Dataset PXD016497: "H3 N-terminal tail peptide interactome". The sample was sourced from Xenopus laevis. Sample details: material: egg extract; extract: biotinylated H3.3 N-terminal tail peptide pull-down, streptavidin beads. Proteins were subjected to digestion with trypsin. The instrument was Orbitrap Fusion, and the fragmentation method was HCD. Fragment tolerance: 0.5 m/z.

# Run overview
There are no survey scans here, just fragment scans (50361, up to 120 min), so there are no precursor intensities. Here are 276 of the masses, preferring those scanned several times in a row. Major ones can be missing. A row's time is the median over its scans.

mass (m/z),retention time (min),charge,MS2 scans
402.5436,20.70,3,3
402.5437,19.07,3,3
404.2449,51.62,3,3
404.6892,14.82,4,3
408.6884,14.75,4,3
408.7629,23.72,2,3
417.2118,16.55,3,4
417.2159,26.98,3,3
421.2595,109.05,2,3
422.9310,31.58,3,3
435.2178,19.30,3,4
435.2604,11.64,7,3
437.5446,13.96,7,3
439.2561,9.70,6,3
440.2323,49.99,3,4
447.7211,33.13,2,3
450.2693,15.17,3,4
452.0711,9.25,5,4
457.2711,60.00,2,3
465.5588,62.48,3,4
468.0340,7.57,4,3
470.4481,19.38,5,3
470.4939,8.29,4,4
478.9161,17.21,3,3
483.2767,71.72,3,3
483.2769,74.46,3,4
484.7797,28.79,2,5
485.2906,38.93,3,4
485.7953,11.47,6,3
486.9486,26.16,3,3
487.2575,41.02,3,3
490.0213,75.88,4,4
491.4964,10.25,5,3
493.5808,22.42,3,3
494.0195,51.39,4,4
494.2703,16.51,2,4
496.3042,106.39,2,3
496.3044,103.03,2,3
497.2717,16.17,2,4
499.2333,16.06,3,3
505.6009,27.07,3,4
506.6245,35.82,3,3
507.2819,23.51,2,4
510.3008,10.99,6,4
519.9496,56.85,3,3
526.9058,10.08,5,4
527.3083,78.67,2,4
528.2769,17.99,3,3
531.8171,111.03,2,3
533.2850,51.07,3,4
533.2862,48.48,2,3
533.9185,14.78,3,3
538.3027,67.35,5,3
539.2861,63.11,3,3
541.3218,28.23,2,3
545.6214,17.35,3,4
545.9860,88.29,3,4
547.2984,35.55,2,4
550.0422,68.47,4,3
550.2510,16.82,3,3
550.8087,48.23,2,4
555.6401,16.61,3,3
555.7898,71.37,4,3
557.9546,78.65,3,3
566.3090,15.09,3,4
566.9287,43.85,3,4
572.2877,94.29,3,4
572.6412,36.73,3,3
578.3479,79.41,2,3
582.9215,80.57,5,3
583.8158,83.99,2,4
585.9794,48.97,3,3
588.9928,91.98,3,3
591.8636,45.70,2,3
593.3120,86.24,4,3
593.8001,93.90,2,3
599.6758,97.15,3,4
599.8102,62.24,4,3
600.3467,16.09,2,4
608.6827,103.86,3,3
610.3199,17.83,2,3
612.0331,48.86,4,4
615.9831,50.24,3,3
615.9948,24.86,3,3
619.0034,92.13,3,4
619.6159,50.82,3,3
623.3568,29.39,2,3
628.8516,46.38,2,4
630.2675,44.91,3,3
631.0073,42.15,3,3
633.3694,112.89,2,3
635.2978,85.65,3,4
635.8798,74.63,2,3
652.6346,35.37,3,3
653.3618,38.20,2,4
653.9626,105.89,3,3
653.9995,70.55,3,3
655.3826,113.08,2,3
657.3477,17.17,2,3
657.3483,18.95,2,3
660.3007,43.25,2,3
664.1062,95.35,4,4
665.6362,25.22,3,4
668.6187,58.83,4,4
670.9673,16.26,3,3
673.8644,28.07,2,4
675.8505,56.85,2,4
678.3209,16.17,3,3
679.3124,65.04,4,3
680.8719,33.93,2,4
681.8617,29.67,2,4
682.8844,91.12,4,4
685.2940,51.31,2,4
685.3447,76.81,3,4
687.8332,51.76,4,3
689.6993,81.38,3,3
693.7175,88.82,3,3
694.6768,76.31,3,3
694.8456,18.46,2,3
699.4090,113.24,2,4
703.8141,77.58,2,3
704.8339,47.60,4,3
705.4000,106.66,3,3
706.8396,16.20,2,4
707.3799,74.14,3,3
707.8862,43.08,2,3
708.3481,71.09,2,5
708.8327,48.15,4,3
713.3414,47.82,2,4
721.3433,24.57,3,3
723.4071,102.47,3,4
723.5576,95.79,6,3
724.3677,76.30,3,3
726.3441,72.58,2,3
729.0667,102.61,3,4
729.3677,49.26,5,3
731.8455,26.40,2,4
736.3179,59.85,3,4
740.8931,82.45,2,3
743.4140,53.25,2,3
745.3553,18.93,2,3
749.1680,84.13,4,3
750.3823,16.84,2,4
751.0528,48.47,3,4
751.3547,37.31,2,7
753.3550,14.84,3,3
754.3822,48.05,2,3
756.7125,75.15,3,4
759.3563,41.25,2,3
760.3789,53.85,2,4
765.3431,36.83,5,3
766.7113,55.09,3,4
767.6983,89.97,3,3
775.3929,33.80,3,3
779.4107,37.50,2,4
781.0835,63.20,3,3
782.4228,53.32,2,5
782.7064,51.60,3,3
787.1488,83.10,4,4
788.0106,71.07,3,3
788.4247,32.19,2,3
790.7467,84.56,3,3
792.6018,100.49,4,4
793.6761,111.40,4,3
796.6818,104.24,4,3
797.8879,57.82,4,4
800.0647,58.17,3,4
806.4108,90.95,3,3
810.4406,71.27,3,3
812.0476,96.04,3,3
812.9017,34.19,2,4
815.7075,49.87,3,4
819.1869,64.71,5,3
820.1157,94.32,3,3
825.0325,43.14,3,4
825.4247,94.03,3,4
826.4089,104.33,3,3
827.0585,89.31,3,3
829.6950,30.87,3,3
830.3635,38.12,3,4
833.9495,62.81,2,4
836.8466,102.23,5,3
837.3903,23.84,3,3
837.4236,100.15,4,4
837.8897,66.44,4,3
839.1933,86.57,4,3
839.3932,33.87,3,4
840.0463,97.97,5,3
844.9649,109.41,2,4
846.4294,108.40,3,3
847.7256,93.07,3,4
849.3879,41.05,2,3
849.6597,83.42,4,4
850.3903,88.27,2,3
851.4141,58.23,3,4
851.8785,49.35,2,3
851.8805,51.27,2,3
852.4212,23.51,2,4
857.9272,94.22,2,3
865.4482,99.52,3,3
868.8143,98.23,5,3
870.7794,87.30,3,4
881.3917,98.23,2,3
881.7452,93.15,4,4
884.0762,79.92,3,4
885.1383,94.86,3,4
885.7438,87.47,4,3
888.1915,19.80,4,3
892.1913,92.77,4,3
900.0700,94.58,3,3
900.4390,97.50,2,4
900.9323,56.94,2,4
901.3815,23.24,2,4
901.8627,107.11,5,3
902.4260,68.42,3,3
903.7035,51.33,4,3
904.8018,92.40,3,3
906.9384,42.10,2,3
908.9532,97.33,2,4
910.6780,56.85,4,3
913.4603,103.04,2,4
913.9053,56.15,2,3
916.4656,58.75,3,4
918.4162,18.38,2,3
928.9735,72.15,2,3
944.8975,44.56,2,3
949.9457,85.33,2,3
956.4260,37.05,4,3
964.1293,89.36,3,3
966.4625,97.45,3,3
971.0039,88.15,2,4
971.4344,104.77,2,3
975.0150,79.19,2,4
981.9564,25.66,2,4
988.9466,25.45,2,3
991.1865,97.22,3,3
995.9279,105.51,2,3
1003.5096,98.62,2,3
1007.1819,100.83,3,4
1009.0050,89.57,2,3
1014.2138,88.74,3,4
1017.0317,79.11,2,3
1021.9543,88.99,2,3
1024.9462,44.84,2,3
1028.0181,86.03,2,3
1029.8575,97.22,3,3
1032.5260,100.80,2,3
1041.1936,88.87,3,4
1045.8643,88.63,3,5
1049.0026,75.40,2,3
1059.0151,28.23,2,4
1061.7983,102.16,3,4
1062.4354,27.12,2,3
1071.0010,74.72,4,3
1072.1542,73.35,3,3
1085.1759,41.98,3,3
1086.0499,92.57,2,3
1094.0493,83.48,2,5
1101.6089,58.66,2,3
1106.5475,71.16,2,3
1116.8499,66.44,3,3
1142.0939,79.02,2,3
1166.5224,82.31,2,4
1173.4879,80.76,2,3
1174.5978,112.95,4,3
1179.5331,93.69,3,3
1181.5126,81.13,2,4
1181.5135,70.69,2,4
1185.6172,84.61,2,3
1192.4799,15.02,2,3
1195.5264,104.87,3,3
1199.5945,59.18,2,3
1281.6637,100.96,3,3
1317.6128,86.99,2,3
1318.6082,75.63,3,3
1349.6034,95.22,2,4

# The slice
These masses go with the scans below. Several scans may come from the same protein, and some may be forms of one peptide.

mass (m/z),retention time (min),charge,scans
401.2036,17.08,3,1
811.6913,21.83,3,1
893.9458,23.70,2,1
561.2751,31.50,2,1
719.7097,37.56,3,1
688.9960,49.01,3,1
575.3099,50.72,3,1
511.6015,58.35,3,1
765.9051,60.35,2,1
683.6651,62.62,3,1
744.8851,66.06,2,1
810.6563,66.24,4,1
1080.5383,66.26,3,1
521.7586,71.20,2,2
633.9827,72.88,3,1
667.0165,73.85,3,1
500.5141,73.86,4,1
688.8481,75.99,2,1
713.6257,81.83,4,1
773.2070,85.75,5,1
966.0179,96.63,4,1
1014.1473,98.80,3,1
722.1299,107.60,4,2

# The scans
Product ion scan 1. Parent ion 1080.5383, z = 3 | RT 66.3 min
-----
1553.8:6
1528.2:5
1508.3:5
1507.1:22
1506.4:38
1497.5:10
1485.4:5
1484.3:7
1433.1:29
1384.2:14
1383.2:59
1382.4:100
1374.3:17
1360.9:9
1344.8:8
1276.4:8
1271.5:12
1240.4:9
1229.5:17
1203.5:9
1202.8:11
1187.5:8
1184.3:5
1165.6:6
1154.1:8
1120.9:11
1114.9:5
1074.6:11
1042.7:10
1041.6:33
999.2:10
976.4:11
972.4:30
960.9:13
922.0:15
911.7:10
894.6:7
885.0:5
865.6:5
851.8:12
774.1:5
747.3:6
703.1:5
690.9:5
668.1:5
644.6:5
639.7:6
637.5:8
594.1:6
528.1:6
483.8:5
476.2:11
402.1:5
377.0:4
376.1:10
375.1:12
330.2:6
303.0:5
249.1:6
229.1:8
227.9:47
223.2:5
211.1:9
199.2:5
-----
Candidate: VQFTPDEEVLEHITDKQGVTPQSNTAAQR as its M+1 isotope (confidence 0.98)
Source protein: Origin recognition complex subunit 2 (orc2, Q91628)
Fragment assignments: 303.0: y2; 223.2: y4++; 747.3: y7; 972.4: y9; 1229.5: y12; 851.8: y16++; 976.4: y18++; 1382.4: y25++; 922.0: y25+++; 1506.4: y27++; 227.9: b2; 375.1: b3; 476.2: b4; 211.1: b2-NH3; 1433.1: b26++ or y26++

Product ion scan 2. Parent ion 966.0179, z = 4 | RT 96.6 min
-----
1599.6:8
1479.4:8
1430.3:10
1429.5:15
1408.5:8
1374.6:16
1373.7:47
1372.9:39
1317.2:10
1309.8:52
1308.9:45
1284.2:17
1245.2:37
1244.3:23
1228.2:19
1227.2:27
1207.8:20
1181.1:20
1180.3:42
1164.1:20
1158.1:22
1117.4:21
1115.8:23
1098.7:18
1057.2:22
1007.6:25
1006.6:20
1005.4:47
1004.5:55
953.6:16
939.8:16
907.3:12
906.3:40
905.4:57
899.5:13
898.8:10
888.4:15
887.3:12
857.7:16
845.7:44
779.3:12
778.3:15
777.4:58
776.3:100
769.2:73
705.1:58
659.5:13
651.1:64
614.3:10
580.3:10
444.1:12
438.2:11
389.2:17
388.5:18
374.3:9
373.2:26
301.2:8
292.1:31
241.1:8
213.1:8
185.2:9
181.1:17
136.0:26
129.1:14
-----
Candidate: YQPFKPLSIGGIIILRDTSEEEEQLVEPVAAHGPK (confidence 0.90)
Source protein: a variant or close relative of 26S proteasome non-ATPase regulatory subunit 1 (psmd1.L, Q4V874)
Fragment assignments: 301.2: y3; 438.2: y4; 580.3: y6; 776.3: y8; 905.4: y9; 1004.5: y10; 1117.4: y11; 1599.6: y30++; 292.1: b2; 389.2: b3; 1244.3: b22++; 1308.9: b23++; 1372.9: b24++; 1429.5: b25++; 129.1: y1-H2O; 887.3: y9-H2O; 888.4: y9-NH3; 651.1: b12++ or y18+++; 136.0: immonium Y; 777.4: y8 isotope; 906.3: y9 isotope

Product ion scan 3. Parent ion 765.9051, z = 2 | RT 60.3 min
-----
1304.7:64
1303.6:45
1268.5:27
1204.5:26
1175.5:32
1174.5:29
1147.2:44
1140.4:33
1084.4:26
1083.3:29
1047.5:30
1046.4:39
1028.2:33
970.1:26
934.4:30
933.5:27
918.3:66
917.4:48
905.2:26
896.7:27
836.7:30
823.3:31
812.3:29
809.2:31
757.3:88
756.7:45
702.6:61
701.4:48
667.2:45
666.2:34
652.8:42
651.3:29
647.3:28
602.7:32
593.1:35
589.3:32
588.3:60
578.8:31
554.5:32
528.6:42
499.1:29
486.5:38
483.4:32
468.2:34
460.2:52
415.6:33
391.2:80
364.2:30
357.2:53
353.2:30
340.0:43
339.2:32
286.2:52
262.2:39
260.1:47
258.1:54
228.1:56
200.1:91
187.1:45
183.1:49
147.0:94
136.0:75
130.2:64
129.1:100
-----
Candidate: QVEQESELQSLIK (confidence 0.99)
Source protein: Kinesin-like protein KIF15-A (kif15-a, Q91785)
Fragment assignments: 147.0: y1; 260.1: y2; 460.2: y4; 588.3: y5; 701.4: y6; 917.4: y8; 1046.4: y9; 1174.5: y10; 1303.6: y11; 228.1: b2; 357.2: b3; 129.1: y1-H2O; 468.2: b4-NH3; 1140.4: b10-H2O; 200.1: a2; 812.3: b7-H2O or y7-H2O; 756.7: parent-H2O++; 1047.5: y9 isotope

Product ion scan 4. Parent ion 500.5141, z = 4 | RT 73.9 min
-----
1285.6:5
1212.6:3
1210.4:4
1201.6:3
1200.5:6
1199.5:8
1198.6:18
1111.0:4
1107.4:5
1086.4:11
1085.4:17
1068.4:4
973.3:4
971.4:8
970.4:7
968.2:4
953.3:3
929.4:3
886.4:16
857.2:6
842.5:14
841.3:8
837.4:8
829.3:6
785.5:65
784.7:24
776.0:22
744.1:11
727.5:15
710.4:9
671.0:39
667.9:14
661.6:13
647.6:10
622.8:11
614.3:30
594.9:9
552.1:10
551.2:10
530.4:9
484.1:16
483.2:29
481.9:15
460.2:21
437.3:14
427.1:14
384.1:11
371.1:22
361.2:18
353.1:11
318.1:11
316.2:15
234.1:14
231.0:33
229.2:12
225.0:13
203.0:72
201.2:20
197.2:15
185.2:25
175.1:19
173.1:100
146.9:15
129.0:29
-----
Candidate: TESIDLLTRELEDIHSK (confidence 0.99)
Source protein: Kinesin-like protein KIF15-A (kif15-a, Q91785)
Fragment assignments: 146.9: y1; 234.1: y2; 371.1: y3; 970.4: y8; 614.3: y10++; 671.0: y11++; 727.5: y12++; 784.7: y13++; 231.0: b2; 318.1: b3; 437.3: b8++; 129.0: y1-H2O; 353.1: y3-H2O; 953.3: y8-NH3; 1210.4: y10-NH3; 776.0: y13-H2O++; 203.0: a2

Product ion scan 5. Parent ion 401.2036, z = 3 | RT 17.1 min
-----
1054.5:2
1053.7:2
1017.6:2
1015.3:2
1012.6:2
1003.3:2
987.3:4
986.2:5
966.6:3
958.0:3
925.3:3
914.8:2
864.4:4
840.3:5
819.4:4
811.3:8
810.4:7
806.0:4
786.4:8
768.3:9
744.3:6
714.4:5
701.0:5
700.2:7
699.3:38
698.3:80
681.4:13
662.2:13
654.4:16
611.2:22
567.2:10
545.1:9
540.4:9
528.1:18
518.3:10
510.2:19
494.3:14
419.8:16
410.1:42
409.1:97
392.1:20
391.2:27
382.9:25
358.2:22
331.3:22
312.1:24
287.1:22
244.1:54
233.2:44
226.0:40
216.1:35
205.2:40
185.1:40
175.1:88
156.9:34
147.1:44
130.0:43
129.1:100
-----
Candidate: NEFISTTPHR (confidence 0.99)
Source protein: Origin recognition complex subunit 2 (orc2, Q91628)
Fragment assignments: 175.1: y1; 312.1: y2; 409.1: y3; 205.2: y3++; 510.2: y4; 611.2: y5; 698.3: y6; 811.3: y7; 244.1: b2; 226.0: b2-H2O; 287.1: b5-H2O++; 216.1: a2; 391.2: b3 or y3-H2O; 699.3: y6 isotope

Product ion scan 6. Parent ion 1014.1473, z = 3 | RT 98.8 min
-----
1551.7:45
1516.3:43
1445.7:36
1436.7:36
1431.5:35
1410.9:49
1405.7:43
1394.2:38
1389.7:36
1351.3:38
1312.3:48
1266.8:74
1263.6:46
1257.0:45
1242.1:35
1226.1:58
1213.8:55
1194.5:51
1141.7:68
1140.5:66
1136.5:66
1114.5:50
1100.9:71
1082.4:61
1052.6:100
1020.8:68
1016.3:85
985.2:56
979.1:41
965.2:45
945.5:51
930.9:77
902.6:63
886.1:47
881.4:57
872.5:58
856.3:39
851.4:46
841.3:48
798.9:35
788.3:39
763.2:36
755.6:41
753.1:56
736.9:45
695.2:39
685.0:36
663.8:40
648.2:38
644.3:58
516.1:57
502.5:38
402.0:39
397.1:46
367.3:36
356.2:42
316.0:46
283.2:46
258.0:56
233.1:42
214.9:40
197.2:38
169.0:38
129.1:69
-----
Candidate: unassigned

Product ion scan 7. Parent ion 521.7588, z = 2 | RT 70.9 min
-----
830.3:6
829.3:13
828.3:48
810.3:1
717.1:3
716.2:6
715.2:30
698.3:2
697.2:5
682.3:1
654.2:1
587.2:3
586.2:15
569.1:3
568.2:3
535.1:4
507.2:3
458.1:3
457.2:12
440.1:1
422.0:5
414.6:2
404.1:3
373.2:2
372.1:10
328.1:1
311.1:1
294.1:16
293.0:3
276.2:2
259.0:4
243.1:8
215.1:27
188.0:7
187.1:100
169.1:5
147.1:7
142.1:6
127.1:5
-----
Candidate: DVIEEYFK (confidence 0.99)
Source protein: Small ribosomal subunit protein eS12 (rps12, P47840)
Fragment assignments: 147.1: y1; 294.1: y2; 715.2: y5; 828.3: y6; 414.6: y6++; 215.1: b2; 328.1: b3; 276.2: y2-H2O; 697.2: y5-H2O; 810.3: y6-H2O; 187.1: a2; 457.2: y3 or b4; 586.2: y4 or b5; 716.2: y5 isotope; 829.3: y6 isotope

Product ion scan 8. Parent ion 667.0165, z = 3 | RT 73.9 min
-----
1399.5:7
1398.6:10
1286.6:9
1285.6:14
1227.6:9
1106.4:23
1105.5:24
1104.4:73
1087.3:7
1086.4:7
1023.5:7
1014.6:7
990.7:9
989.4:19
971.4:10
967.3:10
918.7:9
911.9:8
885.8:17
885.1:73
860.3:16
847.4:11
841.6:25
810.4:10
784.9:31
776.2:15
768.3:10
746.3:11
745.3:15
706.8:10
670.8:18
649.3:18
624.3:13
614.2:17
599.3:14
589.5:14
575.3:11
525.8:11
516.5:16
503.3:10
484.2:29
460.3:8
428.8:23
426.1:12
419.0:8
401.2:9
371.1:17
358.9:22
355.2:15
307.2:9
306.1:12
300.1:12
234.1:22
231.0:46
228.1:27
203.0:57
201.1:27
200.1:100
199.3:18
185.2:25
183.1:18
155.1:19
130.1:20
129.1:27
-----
Same neutral mass as scan 4, at another charge and at about the same time. The peaks in common include scan 4's b2, y2, y3, y10++, y11++ and y13++.
Candidate: TESIDLLTRELEDIHSK (confidence 0.99)
Source protein: Kinesin-like protein KIF15-A (kif15-a, Q91785)
Fragment assignments: 234.1: y2; 371.1: y3; 484.2: y4; 599.3: y5; 1227.6: y10; 614.2: y10++; 670.8: y11++; 784.9: y13++; 885.1: y15++; 231.0: b2; 589.5: b15+++; 129.1: y1-H2O; 203.0: a2; 300.1: b3-H2O or y5++; 841.6: y14++ or y7

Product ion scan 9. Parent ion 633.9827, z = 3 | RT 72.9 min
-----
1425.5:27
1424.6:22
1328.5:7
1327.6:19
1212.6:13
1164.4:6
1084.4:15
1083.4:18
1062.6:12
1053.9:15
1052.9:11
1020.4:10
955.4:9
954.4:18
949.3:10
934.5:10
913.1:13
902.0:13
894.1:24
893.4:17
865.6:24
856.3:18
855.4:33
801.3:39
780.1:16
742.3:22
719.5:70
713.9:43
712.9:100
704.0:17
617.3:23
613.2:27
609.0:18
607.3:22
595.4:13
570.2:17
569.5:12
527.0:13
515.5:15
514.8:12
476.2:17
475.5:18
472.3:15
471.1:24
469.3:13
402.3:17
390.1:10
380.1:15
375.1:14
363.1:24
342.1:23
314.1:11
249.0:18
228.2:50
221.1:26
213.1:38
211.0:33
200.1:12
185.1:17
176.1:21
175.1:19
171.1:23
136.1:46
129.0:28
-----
Candidate: VQFTPDEEVLEHITDK (confidence 0.99)
Source protein: Origin recognition complex subunit 2 (orc2, Q91628)
Fragment assignments: 363.1: y3; 613.2: y5; 742.3: y6; 855.4: y7; 954.4: y8; 1083.4: y9; 1212.6: y10; 1327.6: y11; 228.2: b2; 375.1: b3; 129.0: y1-H2O; 211.0: b2-NH3; 200.1: a2; 476.2: y4 or b4; 712.9: y12++ or b12++; 1424.6: y12 or b12; 856.3: y7 isotope; 955.4: y8 isotope; 1084.4: y9 isotope; 1328.5: y11 isotope

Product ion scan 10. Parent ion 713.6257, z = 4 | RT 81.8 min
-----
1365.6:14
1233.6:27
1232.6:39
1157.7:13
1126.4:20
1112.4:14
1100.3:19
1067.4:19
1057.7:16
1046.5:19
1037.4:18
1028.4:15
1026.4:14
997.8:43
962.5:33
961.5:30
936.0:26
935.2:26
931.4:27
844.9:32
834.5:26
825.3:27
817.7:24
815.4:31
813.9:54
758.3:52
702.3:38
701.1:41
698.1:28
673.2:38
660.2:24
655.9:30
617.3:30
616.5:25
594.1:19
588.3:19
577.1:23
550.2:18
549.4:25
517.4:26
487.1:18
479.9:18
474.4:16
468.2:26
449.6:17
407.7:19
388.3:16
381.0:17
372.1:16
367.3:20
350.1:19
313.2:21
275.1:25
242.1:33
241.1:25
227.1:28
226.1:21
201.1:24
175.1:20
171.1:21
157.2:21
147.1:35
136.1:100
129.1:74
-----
Candidate: AGLAGGAVYVAYDQGLLGSGTQGEEVLKK (confidence 0.99)
Source protein: MICOS complex subunit MIC13 (LOC108713429, A0A1L8HXM2)
Fragment assignments: 147.1: y1; 275.1: y2; 388.3: y3; 616.5: y5; 588.3: y11++; 673.2: y13++; 758.3: y15++; 1046.5: y20++; 129.1: b2; 242.1: b3; 313.2: b4; 1157.7: y11-H2O; 487.1: y14+++ or y4; 961.5: y18++ or b21++; 1232.6: y12 or b26++; 136.1: immonium Y

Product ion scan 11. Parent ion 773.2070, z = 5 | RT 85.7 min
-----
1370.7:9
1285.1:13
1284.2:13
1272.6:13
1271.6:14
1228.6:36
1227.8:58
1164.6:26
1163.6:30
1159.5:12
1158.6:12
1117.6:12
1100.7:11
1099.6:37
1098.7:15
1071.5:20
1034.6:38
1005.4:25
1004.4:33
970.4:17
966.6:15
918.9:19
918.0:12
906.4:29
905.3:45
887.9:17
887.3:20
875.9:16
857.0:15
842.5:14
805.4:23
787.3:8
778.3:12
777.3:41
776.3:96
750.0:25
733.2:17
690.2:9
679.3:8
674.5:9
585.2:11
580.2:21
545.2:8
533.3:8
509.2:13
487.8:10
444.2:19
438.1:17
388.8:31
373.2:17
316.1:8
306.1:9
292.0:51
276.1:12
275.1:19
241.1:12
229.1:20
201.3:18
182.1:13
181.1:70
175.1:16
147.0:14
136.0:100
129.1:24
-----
Candidate: YQPFKPLSNGGIIILRDTSEEEEQLVEPVAAHGPK (confidence 0.90)
Source protein: 26S proteasome non-ATPase regulatory subunit 1 (psmd1.L, Q4V874)
Fragment assignments: 147.0: y1; 438.1: y4; 509.2: y5; 580.2: y6; 679.3: y7; 776.3: y8; 388.8: y8++; 905.3: y9; 1004.4: y10; 1117.6: y11; 1034.6: y29+++; 292.0: b2; 787.3: b21+++; 887.3: y9-H2O; 1271.6: y23-H2O++; 275.1: b2-NH3; 1158.6: y21-H2O++ or y32+++; 136.0: immonium Y; 777.3: y8 isotope; 906.4: y9 isotope; 1005.4: y10 isotope

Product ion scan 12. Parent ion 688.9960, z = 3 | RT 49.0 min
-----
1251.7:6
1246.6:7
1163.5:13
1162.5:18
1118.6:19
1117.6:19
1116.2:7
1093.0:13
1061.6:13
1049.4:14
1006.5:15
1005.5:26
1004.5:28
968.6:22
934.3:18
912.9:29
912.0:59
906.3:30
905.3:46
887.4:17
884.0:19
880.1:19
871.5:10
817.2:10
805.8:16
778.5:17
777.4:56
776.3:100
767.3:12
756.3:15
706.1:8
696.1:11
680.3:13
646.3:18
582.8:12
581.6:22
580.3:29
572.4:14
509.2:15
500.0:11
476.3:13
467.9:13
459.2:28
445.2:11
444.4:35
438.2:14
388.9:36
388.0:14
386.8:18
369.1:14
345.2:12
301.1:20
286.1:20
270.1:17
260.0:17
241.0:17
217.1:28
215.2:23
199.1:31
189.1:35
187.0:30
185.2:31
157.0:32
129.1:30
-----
Compared with scan 2, the neutral mass is about 1796.08 Da lighter. The peaks in common include that scan's y3, y4, y6, y8, y9, y10 and y11.
Candidate: DTSEEEEQLVEPVAAHGPK (confidence 0.99)
Source protein: 26S proteasome non-ATPase regulatory subunit 1 (psmd1.L, Q4V874)
Fragment assignments: 301.1: y3; 438.2: y4; 509.2: y5; 580.3: y6; 776.3: y8; 388.9: y8++; 905.3: y9; 1004.5: y10; 1117.6: y11; 817.2: y15++; 217.1: b2; 129.1: y1-H2O; 887.4: y9-H2O; 444.4: y9-H2O++; 199.1: b2-H2O; 189.1: a2; 777.4: y8 isotope; 906.3: y9 isotope

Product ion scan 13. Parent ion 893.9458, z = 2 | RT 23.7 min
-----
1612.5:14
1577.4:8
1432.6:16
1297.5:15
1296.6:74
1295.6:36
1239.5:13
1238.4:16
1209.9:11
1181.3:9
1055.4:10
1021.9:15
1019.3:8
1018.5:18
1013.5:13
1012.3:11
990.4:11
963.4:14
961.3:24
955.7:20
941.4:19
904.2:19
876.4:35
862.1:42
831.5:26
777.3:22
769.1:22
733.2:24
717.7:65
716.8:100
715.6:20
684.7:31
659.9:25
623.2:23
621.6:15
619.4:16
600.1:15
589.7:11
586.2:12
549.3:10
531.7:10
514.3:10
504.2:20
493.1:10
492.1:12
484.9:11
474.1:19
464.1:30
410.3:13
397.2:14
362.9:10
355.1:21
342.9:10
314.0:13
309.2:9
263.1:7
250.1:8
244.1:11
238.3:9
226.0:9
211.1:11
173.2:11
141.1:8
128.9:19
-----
Candidate: APSVHGGYGGQGISVSSAR (confidence 0.99)
Source protein: Keratin, type I cytoskeletal 19 (krt19.L, A0A8J0TRW3) (or a close relative)
Fragment assignments: 1018.5: y11; 1238.4: y13; 1295.6: y14; 1432.6: y15; 716.8: y15++; 355.1: b4; 492.1: b5; 549.3: b6; 684.7: b15++; 474.1: b5-H2O; 141.1: a2; 464.1: a5; 1019.3: y11 isotope; 1239.5: y13 isotope

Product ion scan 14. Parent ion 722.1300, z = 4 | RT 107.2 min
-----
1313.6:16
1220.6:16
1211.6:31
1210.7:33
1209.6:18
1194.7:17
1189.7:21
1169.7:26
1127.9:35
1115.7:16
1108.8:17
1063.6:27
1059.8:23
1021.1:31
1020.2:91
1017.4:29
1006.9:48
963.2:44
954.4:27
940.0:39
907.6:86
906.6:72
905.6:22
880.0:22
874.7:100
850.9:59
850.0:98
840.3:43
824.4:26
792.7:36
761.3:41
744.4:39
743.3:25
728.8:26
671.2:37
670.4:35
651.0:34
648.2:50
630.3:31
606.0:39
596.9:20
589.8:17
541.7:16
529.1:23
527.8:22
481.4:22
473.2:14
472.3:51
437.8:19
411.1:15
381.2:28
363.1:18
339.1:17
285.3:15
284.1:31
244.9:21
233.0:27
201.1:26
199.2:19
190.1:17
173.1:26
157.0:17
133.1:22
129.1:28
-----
Candidate: M[Oxidation]ITSAAGILSLLDEDEPQLKEFALHK (confidence 0.99)
Source protein: 26S proteasome non-ATPase regulatory subunit 1 (psmd1.L, Q4V874)
Fragment assignments: 284.1: y2; 199.2: y3++; 744.4: y6; 1210.7: y10; 606.0: y10++; 670.4: y11++; 792.7: y13++; 850.0: y14++; 906.6: y15++; 963.2: y16++; 1006.9: y17++; 1313.6: y24++; 648.2: b7; 761.3: b8; 874.7: b9; 437.8: b9++; 481.4: b10++; 1209.6: b22++; 129.1: y1-H2O; 630.3: b7-H2O; 743.3: b8-H2O; 1169.7: b12-H2O; 233.0: a2; 1211.6: y10 isotope

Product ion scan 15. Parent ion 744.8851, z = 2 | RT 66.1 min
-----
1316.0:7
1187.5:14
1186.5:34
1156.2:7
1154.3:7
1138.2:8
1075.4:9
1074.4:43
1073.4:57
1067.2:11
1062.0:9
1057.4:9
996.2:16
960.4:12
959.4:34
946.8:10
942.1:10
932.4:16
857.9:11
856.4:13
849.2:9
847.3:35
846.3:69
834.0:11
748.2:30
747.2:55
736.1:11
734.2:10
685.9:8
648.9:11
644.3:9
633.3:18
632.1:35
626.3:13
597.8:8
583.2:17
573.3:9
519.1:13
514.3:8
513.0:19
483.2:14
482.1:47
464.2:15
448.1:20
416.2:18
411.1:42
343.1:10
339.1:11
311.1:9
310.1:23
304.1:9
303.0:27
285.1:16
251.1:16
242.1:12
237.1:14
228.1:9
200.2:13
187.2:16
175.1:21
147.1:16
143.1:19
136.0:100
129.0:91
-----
Candidate: QSSINLVDLAGSER (confidence 0.75) or SSQLNLVDLAGSER (confidence 0.15)
The fragments do not clearly separate these candidates.
Fragment assignments for the first candidate: 175.1: y1; 448.1: y4; 519.1: y5; 632.1: y6; 747.2: y7; 846.3: y8; 959.4: y9; 1073.4: y10; 1186.5: y11; 303.0: b3; 416.2: b4; 285.1: b3-H2O; 626.3: b6-NH3; 736.1: parent-H2O++; 633.3: y6 isotope; 748.2: y7 isotope; 847.3: y8 isotope; 960.4: y9 isotope; 1074.4: y10 isotope; 1187.5: y11 isotope

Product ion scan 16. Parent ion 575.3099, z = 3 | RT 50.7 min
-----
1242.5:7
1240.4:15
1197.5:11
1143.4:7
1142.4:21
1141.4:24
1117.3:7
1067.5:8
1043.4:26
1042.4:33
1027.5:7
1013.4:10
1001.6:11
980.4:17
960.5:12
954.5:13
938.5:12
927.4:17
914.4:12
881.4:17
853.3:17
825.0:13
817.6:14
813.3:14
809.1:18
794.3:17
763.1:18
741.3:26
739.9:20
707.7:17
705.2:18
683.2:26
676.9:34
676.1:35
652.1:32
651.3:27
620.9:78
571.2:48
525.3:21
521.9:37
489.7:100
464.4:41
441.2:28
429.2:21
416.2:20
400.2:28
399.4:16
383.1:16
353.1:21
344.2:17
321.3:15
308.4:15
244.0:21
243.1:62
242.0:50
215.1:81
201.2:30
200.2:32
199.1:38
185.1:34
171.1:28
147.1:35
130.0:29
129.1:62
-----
Candidate: ELLQVVDENMHLRK (confidence 0.99)
Source protein: Kinesin-like protein KIF15-A (kif15-a, Q91785) (or a close relative)
Fragment assignments: 147.1: y1; 416.2: y3; 927.4: y7; 464.4: y7++; 1042.4: y8; 521.9: y8++; 1141.4: y9; 571.2: y9++; 1240.4: y10; 620.9: y10++; 741.3: y12++; 243.1: b2; 399.4: b7++; 129.1: y1-H2O; 215.1: a2; 1043.4: y8 isotope; 1142.4: y9 isotope

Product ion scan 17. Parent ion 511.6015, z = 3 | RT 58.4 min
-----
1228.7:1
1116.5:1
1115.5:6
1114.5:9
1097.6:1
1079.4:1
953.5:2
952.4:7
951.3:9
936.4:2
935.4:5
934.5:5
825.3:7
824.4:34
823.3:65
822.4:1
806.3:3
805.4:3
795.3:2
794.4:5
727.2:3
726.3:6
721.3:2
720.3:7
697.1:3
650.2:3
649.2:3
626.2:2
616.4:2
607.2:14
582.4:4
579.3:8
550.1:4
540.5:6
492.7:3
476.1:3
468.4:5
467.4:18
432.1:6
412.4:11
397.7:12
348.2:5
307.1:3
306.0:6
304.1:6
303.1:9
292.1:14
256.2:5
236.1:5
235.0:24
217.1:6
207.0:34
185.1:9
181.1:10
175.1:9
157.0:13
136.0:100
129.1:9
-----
Candidate: YAALYQPFFEKR (confidence 0.99)
Source protein: Nucleosome assembly protein 1-like 1-B (nap1l1-b, Q7ZY81)
Fragment assignments: 175.1: y1; 303.1: y2; 432.1: y3; 579.3: y4; 726.3: y5; 823.3: y6; 412.4: y6++; 951.3: y7; 476.1: y7++; 1114.5: y8; 235.0: b2; 306.0: b3; 582.4: b5; 292.1: b5++; 157.0: y1-H2O; 805.4: y6-H2O; 934.5: y7-NH3; 467.4: y7-H2O++; 207.0: a2; 607.2: b10-H2O++ or b10-NH3++; 136.0: immonium Y; 727.2: y5 isotope; 824.4: y6 isotope; 952.4: y7 isotope; 1115.5: y8 isotope

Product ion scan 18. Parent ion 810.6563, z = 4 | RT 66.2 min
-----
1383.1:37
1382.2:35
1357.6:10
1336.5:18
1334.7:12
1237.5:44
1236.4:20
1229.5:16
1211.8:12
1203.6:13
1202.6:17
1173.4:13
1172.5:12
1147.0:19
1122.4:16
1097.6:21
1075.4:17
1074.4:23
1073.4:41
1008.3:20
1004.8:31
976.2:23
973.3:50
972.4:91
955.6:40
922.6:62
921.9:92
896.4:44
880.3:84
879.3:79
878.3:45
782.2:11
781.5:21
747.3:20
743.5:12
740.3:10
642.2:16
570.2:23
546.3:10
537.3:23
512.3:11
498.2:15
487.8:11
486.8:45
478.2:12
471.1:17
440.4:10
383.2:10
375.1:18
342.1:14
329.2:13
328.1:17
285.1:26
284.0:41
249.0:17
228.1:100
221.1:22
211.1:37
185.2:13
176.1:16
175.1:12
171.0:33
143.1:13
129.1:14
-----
Candidate: VQFTPDEEVLEHITDKQGVTPQSNTAAQR as its M+1 isotope (confidence 0.99)
Source protein: Origin recognition complex subunit 2 (orc2, Q91628)
Fragment assignments: 175.1: y1; 546.3: y5; 747.3: y7; 972.4: y9; 486.8: y9++; 1073.4: y10; 537.3: y10++; 1172.5: y11; 1229.5: y12; 1357.6: y13; 743.5: y14++; 1097.6: y20++; 1147.0: y21++; 1211.8: y22++; 1382.2: y25++; 921.9: y25+++; 955.6: y26+++; 1004.8: y27+++; 228.1: b2; 375.1: b3; 642.2: y6-H2O; 1202.6: y22-H2O++; 211.1: b2-NH3; 973.3: y9 isotope; 1074.4: y10 isotope

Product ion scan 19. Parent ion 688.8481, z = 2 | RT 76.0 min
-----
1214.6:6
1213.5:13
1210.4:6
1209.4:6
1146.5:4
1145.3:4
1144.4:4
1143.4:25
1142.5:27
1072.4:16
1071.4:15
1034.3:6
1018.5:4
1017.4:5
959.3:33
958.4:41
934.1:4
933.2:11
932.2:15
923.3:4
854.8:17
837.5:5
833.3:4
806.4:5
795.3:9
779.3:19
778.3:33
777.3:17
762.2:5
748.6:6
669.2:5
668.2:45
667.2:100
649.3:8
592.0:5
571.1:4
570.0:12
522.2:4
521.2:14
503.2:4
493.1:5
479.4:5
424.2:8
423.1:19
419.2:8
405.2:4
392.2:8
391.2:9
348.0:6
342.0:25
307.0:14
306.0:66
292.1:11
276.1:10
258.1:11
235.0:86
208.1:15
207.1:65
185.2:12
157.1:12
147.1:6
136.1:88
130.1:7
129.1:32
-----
Relative to scan 17, this peptide measures about 156.10 Da lighter. The peaks in common include scan 17's b2 and b3. Shifted by that mass: that scan's y2 to 147.1 (y1 here), y3 to 276.1 (y2 here), y4 to 423.1 (y3 here), y5 to 570.0 (y4 here), y6 to 667.2 (y5 here).
Candidate: YAALYQPFFEK (confidence 0.99)
Source protein: Nucleosome assembly protein 1-like 1-B (nap1l1-b, Q7ZY81)
Fragment assignments: 147.1: y1; 276.1: y2; 423.1: y3; 570.0: y4; 667.2: y5; 795.3: y6; 958.4: y7; 1071.4: y8; 1142.5: y9; 1213.5: y10; 235.0: b2; 306.0: b3; 419.2: b4; 129.1: y1-H2O; 258.1: y2-H2O; 405.2: y3-H2O; 777.3: y6-H2O; 778.3: y6-NH3; 207.1: a2; 391.2: a4; 571.1: y4 isotope; 668.2: y5 isotope; 779.3: y6-NH3 isotope; 1143.4: y9 isotope; 1214.6: y10 isotope

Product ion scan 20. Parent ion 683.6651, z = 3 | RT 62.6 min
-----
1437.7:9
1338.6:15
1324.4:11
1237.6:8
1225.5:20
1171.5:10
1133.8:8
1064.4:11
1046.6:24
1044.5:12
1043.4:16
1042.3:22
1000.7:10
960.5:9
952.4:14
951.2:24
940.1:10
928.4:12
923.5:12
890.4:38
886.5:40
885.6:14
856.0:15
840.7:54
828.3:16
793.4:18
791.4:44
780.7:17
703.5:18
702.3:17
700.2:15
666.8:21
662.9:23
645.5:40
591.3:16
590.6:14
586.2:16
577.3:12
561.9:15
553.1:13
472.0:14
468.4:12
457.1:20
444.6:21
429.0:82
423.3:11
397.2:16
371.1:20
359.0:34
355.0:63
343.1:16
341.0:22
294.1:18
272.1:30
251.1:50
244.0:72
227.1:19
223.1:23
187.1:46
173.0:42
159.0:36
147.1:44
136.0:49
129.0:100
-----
Relative to scan 7, this peptide measures about 1006.47 Da heavier. Shared peaks include that scan's y1, y2 and y6.
Candidate: DYGKESQAKDVIEEYFK (confidence 0.98)
Source protein: Small ribosomal subunit protein eS12 (rps12, P47840)
Fragment assignments: 147.1: y1; 294.1: y2; 457.1: y3; 828.3: y6; 1042.3: y8; 793.4: y13++; 591.3: y15+++; 645.5: y16+++; 341.0: b6++; 561.9: b10++; 129.0: y1-H2O; 791.4: b7-NH3; 251.1: a2; 136.0: immonium Y; 1043.4: y8 isotope

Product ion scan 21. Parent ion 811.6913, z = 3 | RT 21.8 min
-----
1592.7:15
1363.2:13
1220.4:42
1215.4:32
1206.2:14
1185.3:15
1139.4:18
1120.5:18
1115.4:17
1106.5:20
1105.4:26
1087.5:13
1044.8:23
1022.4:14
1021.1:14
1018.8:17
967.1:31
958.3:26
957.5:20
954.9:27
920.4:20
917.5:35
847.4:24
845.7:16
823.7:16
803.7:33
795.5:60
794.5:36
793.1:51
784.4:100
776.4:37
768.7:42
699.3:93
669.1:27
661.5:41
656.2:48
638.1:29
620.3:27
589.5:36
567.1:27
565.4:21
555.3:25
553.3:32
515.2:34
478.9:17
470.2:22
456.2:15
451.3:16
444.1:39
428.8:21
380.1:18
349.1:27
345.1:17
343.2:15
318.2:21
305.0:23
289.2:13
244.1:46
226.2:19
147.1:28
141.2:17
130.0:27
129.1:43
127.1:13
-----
Candidate: RGETPDWDEQNSGNADQTSTPK (confidence 0.99)
Source protein: Double-stranded RNA-binding protein Staufen homolog 2 (stau2.L, A0A8J1KVT6)
Fragment assignments: 147.1: y1; 244.1: y2; 345.1: y3; 661.5: y6; 776.4: y7; 847.4: y8; 1105.4: y11; 553.3: y11++; 1139.4: y21++; 343.2: b3; 444.1: b4; 656.2: b6; 957.5: b8; 1044.8: b19++; 226.2: y2-H2O; 638.1: b6-H2O; 699.3: b12-H2O++; 129.1: a1 or y1-H2O; 1106.5: y11 isotope

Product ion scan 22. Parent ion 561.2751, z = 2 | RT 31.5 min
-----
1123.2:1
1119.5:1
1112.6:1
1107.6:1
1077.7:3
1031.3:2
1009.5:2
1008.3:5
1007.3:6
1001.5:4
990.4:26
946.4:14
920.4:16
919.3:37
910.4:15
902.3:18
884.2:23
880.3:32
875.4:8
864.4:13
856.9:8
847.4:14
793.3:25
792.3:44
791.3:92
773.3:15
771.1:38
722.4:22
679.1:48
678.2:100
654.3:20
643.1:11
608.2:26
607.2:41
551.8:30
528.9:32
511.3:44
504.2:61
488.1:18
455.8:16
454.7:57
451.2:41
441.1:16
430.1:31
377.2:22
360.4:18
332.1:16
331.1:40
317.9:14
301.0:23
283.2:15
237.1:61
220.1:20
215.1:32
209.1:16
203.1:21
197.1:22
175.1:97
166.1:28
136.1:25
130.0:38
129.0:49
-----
Candidate: MAQLATEMAR (confidence 0.99)
Source protein: Origin recognition complex subunit 2 (orc2, Q91628)
Fragment assignments: 175.1: y1; 377.2: y3; 607.2: y5; 678.2: y6; 791.3: y7; 919.3: y8; 990.4: y9; 203.1: b2; 331.1: b3; 488.1: y4-H2O; 773.3: y7-H2O; 902.3: y8-NH3; 679.1: y6 isotope; 792.3: y7 isotope; 920.4: y8 isotope

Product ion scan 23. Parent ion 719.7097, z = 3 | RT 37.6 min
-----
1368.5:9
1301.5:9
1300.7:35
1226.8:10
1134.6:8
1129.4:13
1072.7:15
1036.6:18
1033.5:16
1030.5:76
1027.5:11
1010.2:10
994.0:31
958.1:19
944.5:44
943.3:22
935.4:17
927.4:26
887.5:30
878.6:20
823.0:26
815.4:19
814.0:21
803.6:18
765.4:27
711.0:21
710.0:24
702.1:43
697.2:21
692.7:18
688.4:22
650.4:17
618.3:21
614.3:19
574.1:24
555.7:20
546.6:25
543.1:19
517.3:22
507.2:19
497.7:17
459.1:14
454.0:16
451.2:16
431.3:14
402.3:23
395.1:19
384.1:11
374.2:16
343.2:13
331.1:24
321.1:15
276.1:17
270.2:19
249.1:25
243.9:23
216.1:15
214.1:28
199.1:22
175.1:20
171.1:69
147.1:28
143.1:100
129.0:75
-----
Candidate: AVVNEDTQGNVSQLQAEVKK (confidence 0.99)
Source protein: Kinesin-like protein KIF15-A (kif15-a, Q91785) (or a close relative)
Fragment assignments: 147.1: y1; 374.2: y3; 574.1: y5; 702.1: y6; 815.4: y7; 943.3: y8; 1030.5: y9; 1129.4: y10; 1300.7: y12; 765.4: y14++; 823.0: y15++; 887.5: y16++; 944.5: y17++; 994.0: y18++; 171.1: b2; 270.2: b3; 384.1: b4; 129.0: y1-H2O; 143.1: a2; 1301.5: y12 isotope

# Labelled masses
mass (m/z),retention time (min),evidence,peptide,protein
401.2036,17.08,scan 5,NEFISTTPHR,orc2
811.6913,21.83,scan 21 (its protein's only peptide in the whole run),RGETPDWDEQNSGNADQTSTPK,stau2.L (rests on one peptide)
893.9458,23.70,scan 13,APSVHGGYGGQGISVSSAR,krt19.L (or a close relative)
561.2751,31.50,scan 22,MAQLATEMAR,orc2
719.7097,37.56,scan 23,AVVNEDTQGNVSQLQAEVKK,kif15-a (or a close relative)
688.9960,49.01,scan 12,DTSEEEEQLVEPVAAHGPK,psmd1.L
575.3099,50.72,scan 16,ELLQVVDENMHLRK,kif15-a (or a close relative)
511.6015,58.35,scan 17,YAALYQPFFEKR,nap1l1-b
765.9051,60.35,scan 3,QVEQESELQSLIK,kif15-a
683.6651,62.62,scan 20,DYGKESQAKDVIEEYFK,rps12
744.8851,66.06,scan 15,QSSINLVDLAGSER (uncertain),-
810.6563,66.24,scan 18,VQFTPDEEVLEHITDKQGVTPQSNTAAQR as its M+1 isotope,orc2
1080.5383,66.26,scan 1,VQFTPDEEVLEHITDKQGVTPQSNTAAQR as its M+1 isotope,orc2
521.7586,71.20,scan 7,DVIEEYFK,rps12
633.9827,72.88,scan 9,VQFTPDEEVLEHITDK,orc2
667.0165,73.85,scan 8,TESIDLLTRELEDIHSK,kif15-a
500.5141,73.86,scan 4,TESIDLLTRELEDIHSK,kif15-a
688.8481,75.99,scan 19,YAALYQPFFEK,nap1l1-b
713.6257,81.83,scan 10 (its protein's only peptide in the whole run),AGLAGGAVYVAYDQGLLGSGTQGEEVLKK,MICOS complex subunit MIC13 (A0A1L8HXM2) (rests on one peptide)
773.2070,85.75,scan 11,YQPFKPLSNGGIIILRDTSEEEEQLVEPVAAHGPK,psmd1.L
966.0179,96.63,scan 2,YQPFKPLSIGGIIILRDTSEEEEQLVEPVAAHGPK,a variant or close relative of psmd1.L
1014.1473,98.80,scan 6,unknown,-
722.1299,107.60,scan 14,M[Oxidation]ITSAAGILSLLDEDEPQLKEFALHK,psmd1.L

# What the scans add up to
- Scans 1, 5, 9, 18 and 22: 4 peptides of Origin recognition complex subunit 2 (orc2, Q91628). These scans cover residues 14-42, 105-114 and 151-160 of its 558 residues.
- Scans 2, 11, 12 and 14: 4 peptides of 26S proteasome non-ATPase regulatory subunit 1 (psmd1.L, Q4V874) or of its close relatives.
- Scans 3, 4, 8, 16 and 23: 4 peptides of Kinesin-like protein KIF15-A (kif15-a, Q91785). These scans cover residues 368-387, 618-630, 936-949 and 1011-1027 of its 1388 residues. 2 of the peptides could also come from a close relative.
- Scans 7 and 20: 2 peptides of Small ribosomal subunit protein eS12 (rps12, P47840). These scans cover residues 113-129 of its 132 residues.
- Scans 17 and 19: 2 peptides of Nucleosome assembly protein 1-like 1-B (nap1l1-b, Q7ZY81). These scans cover residues 107-118 of its 393 residues.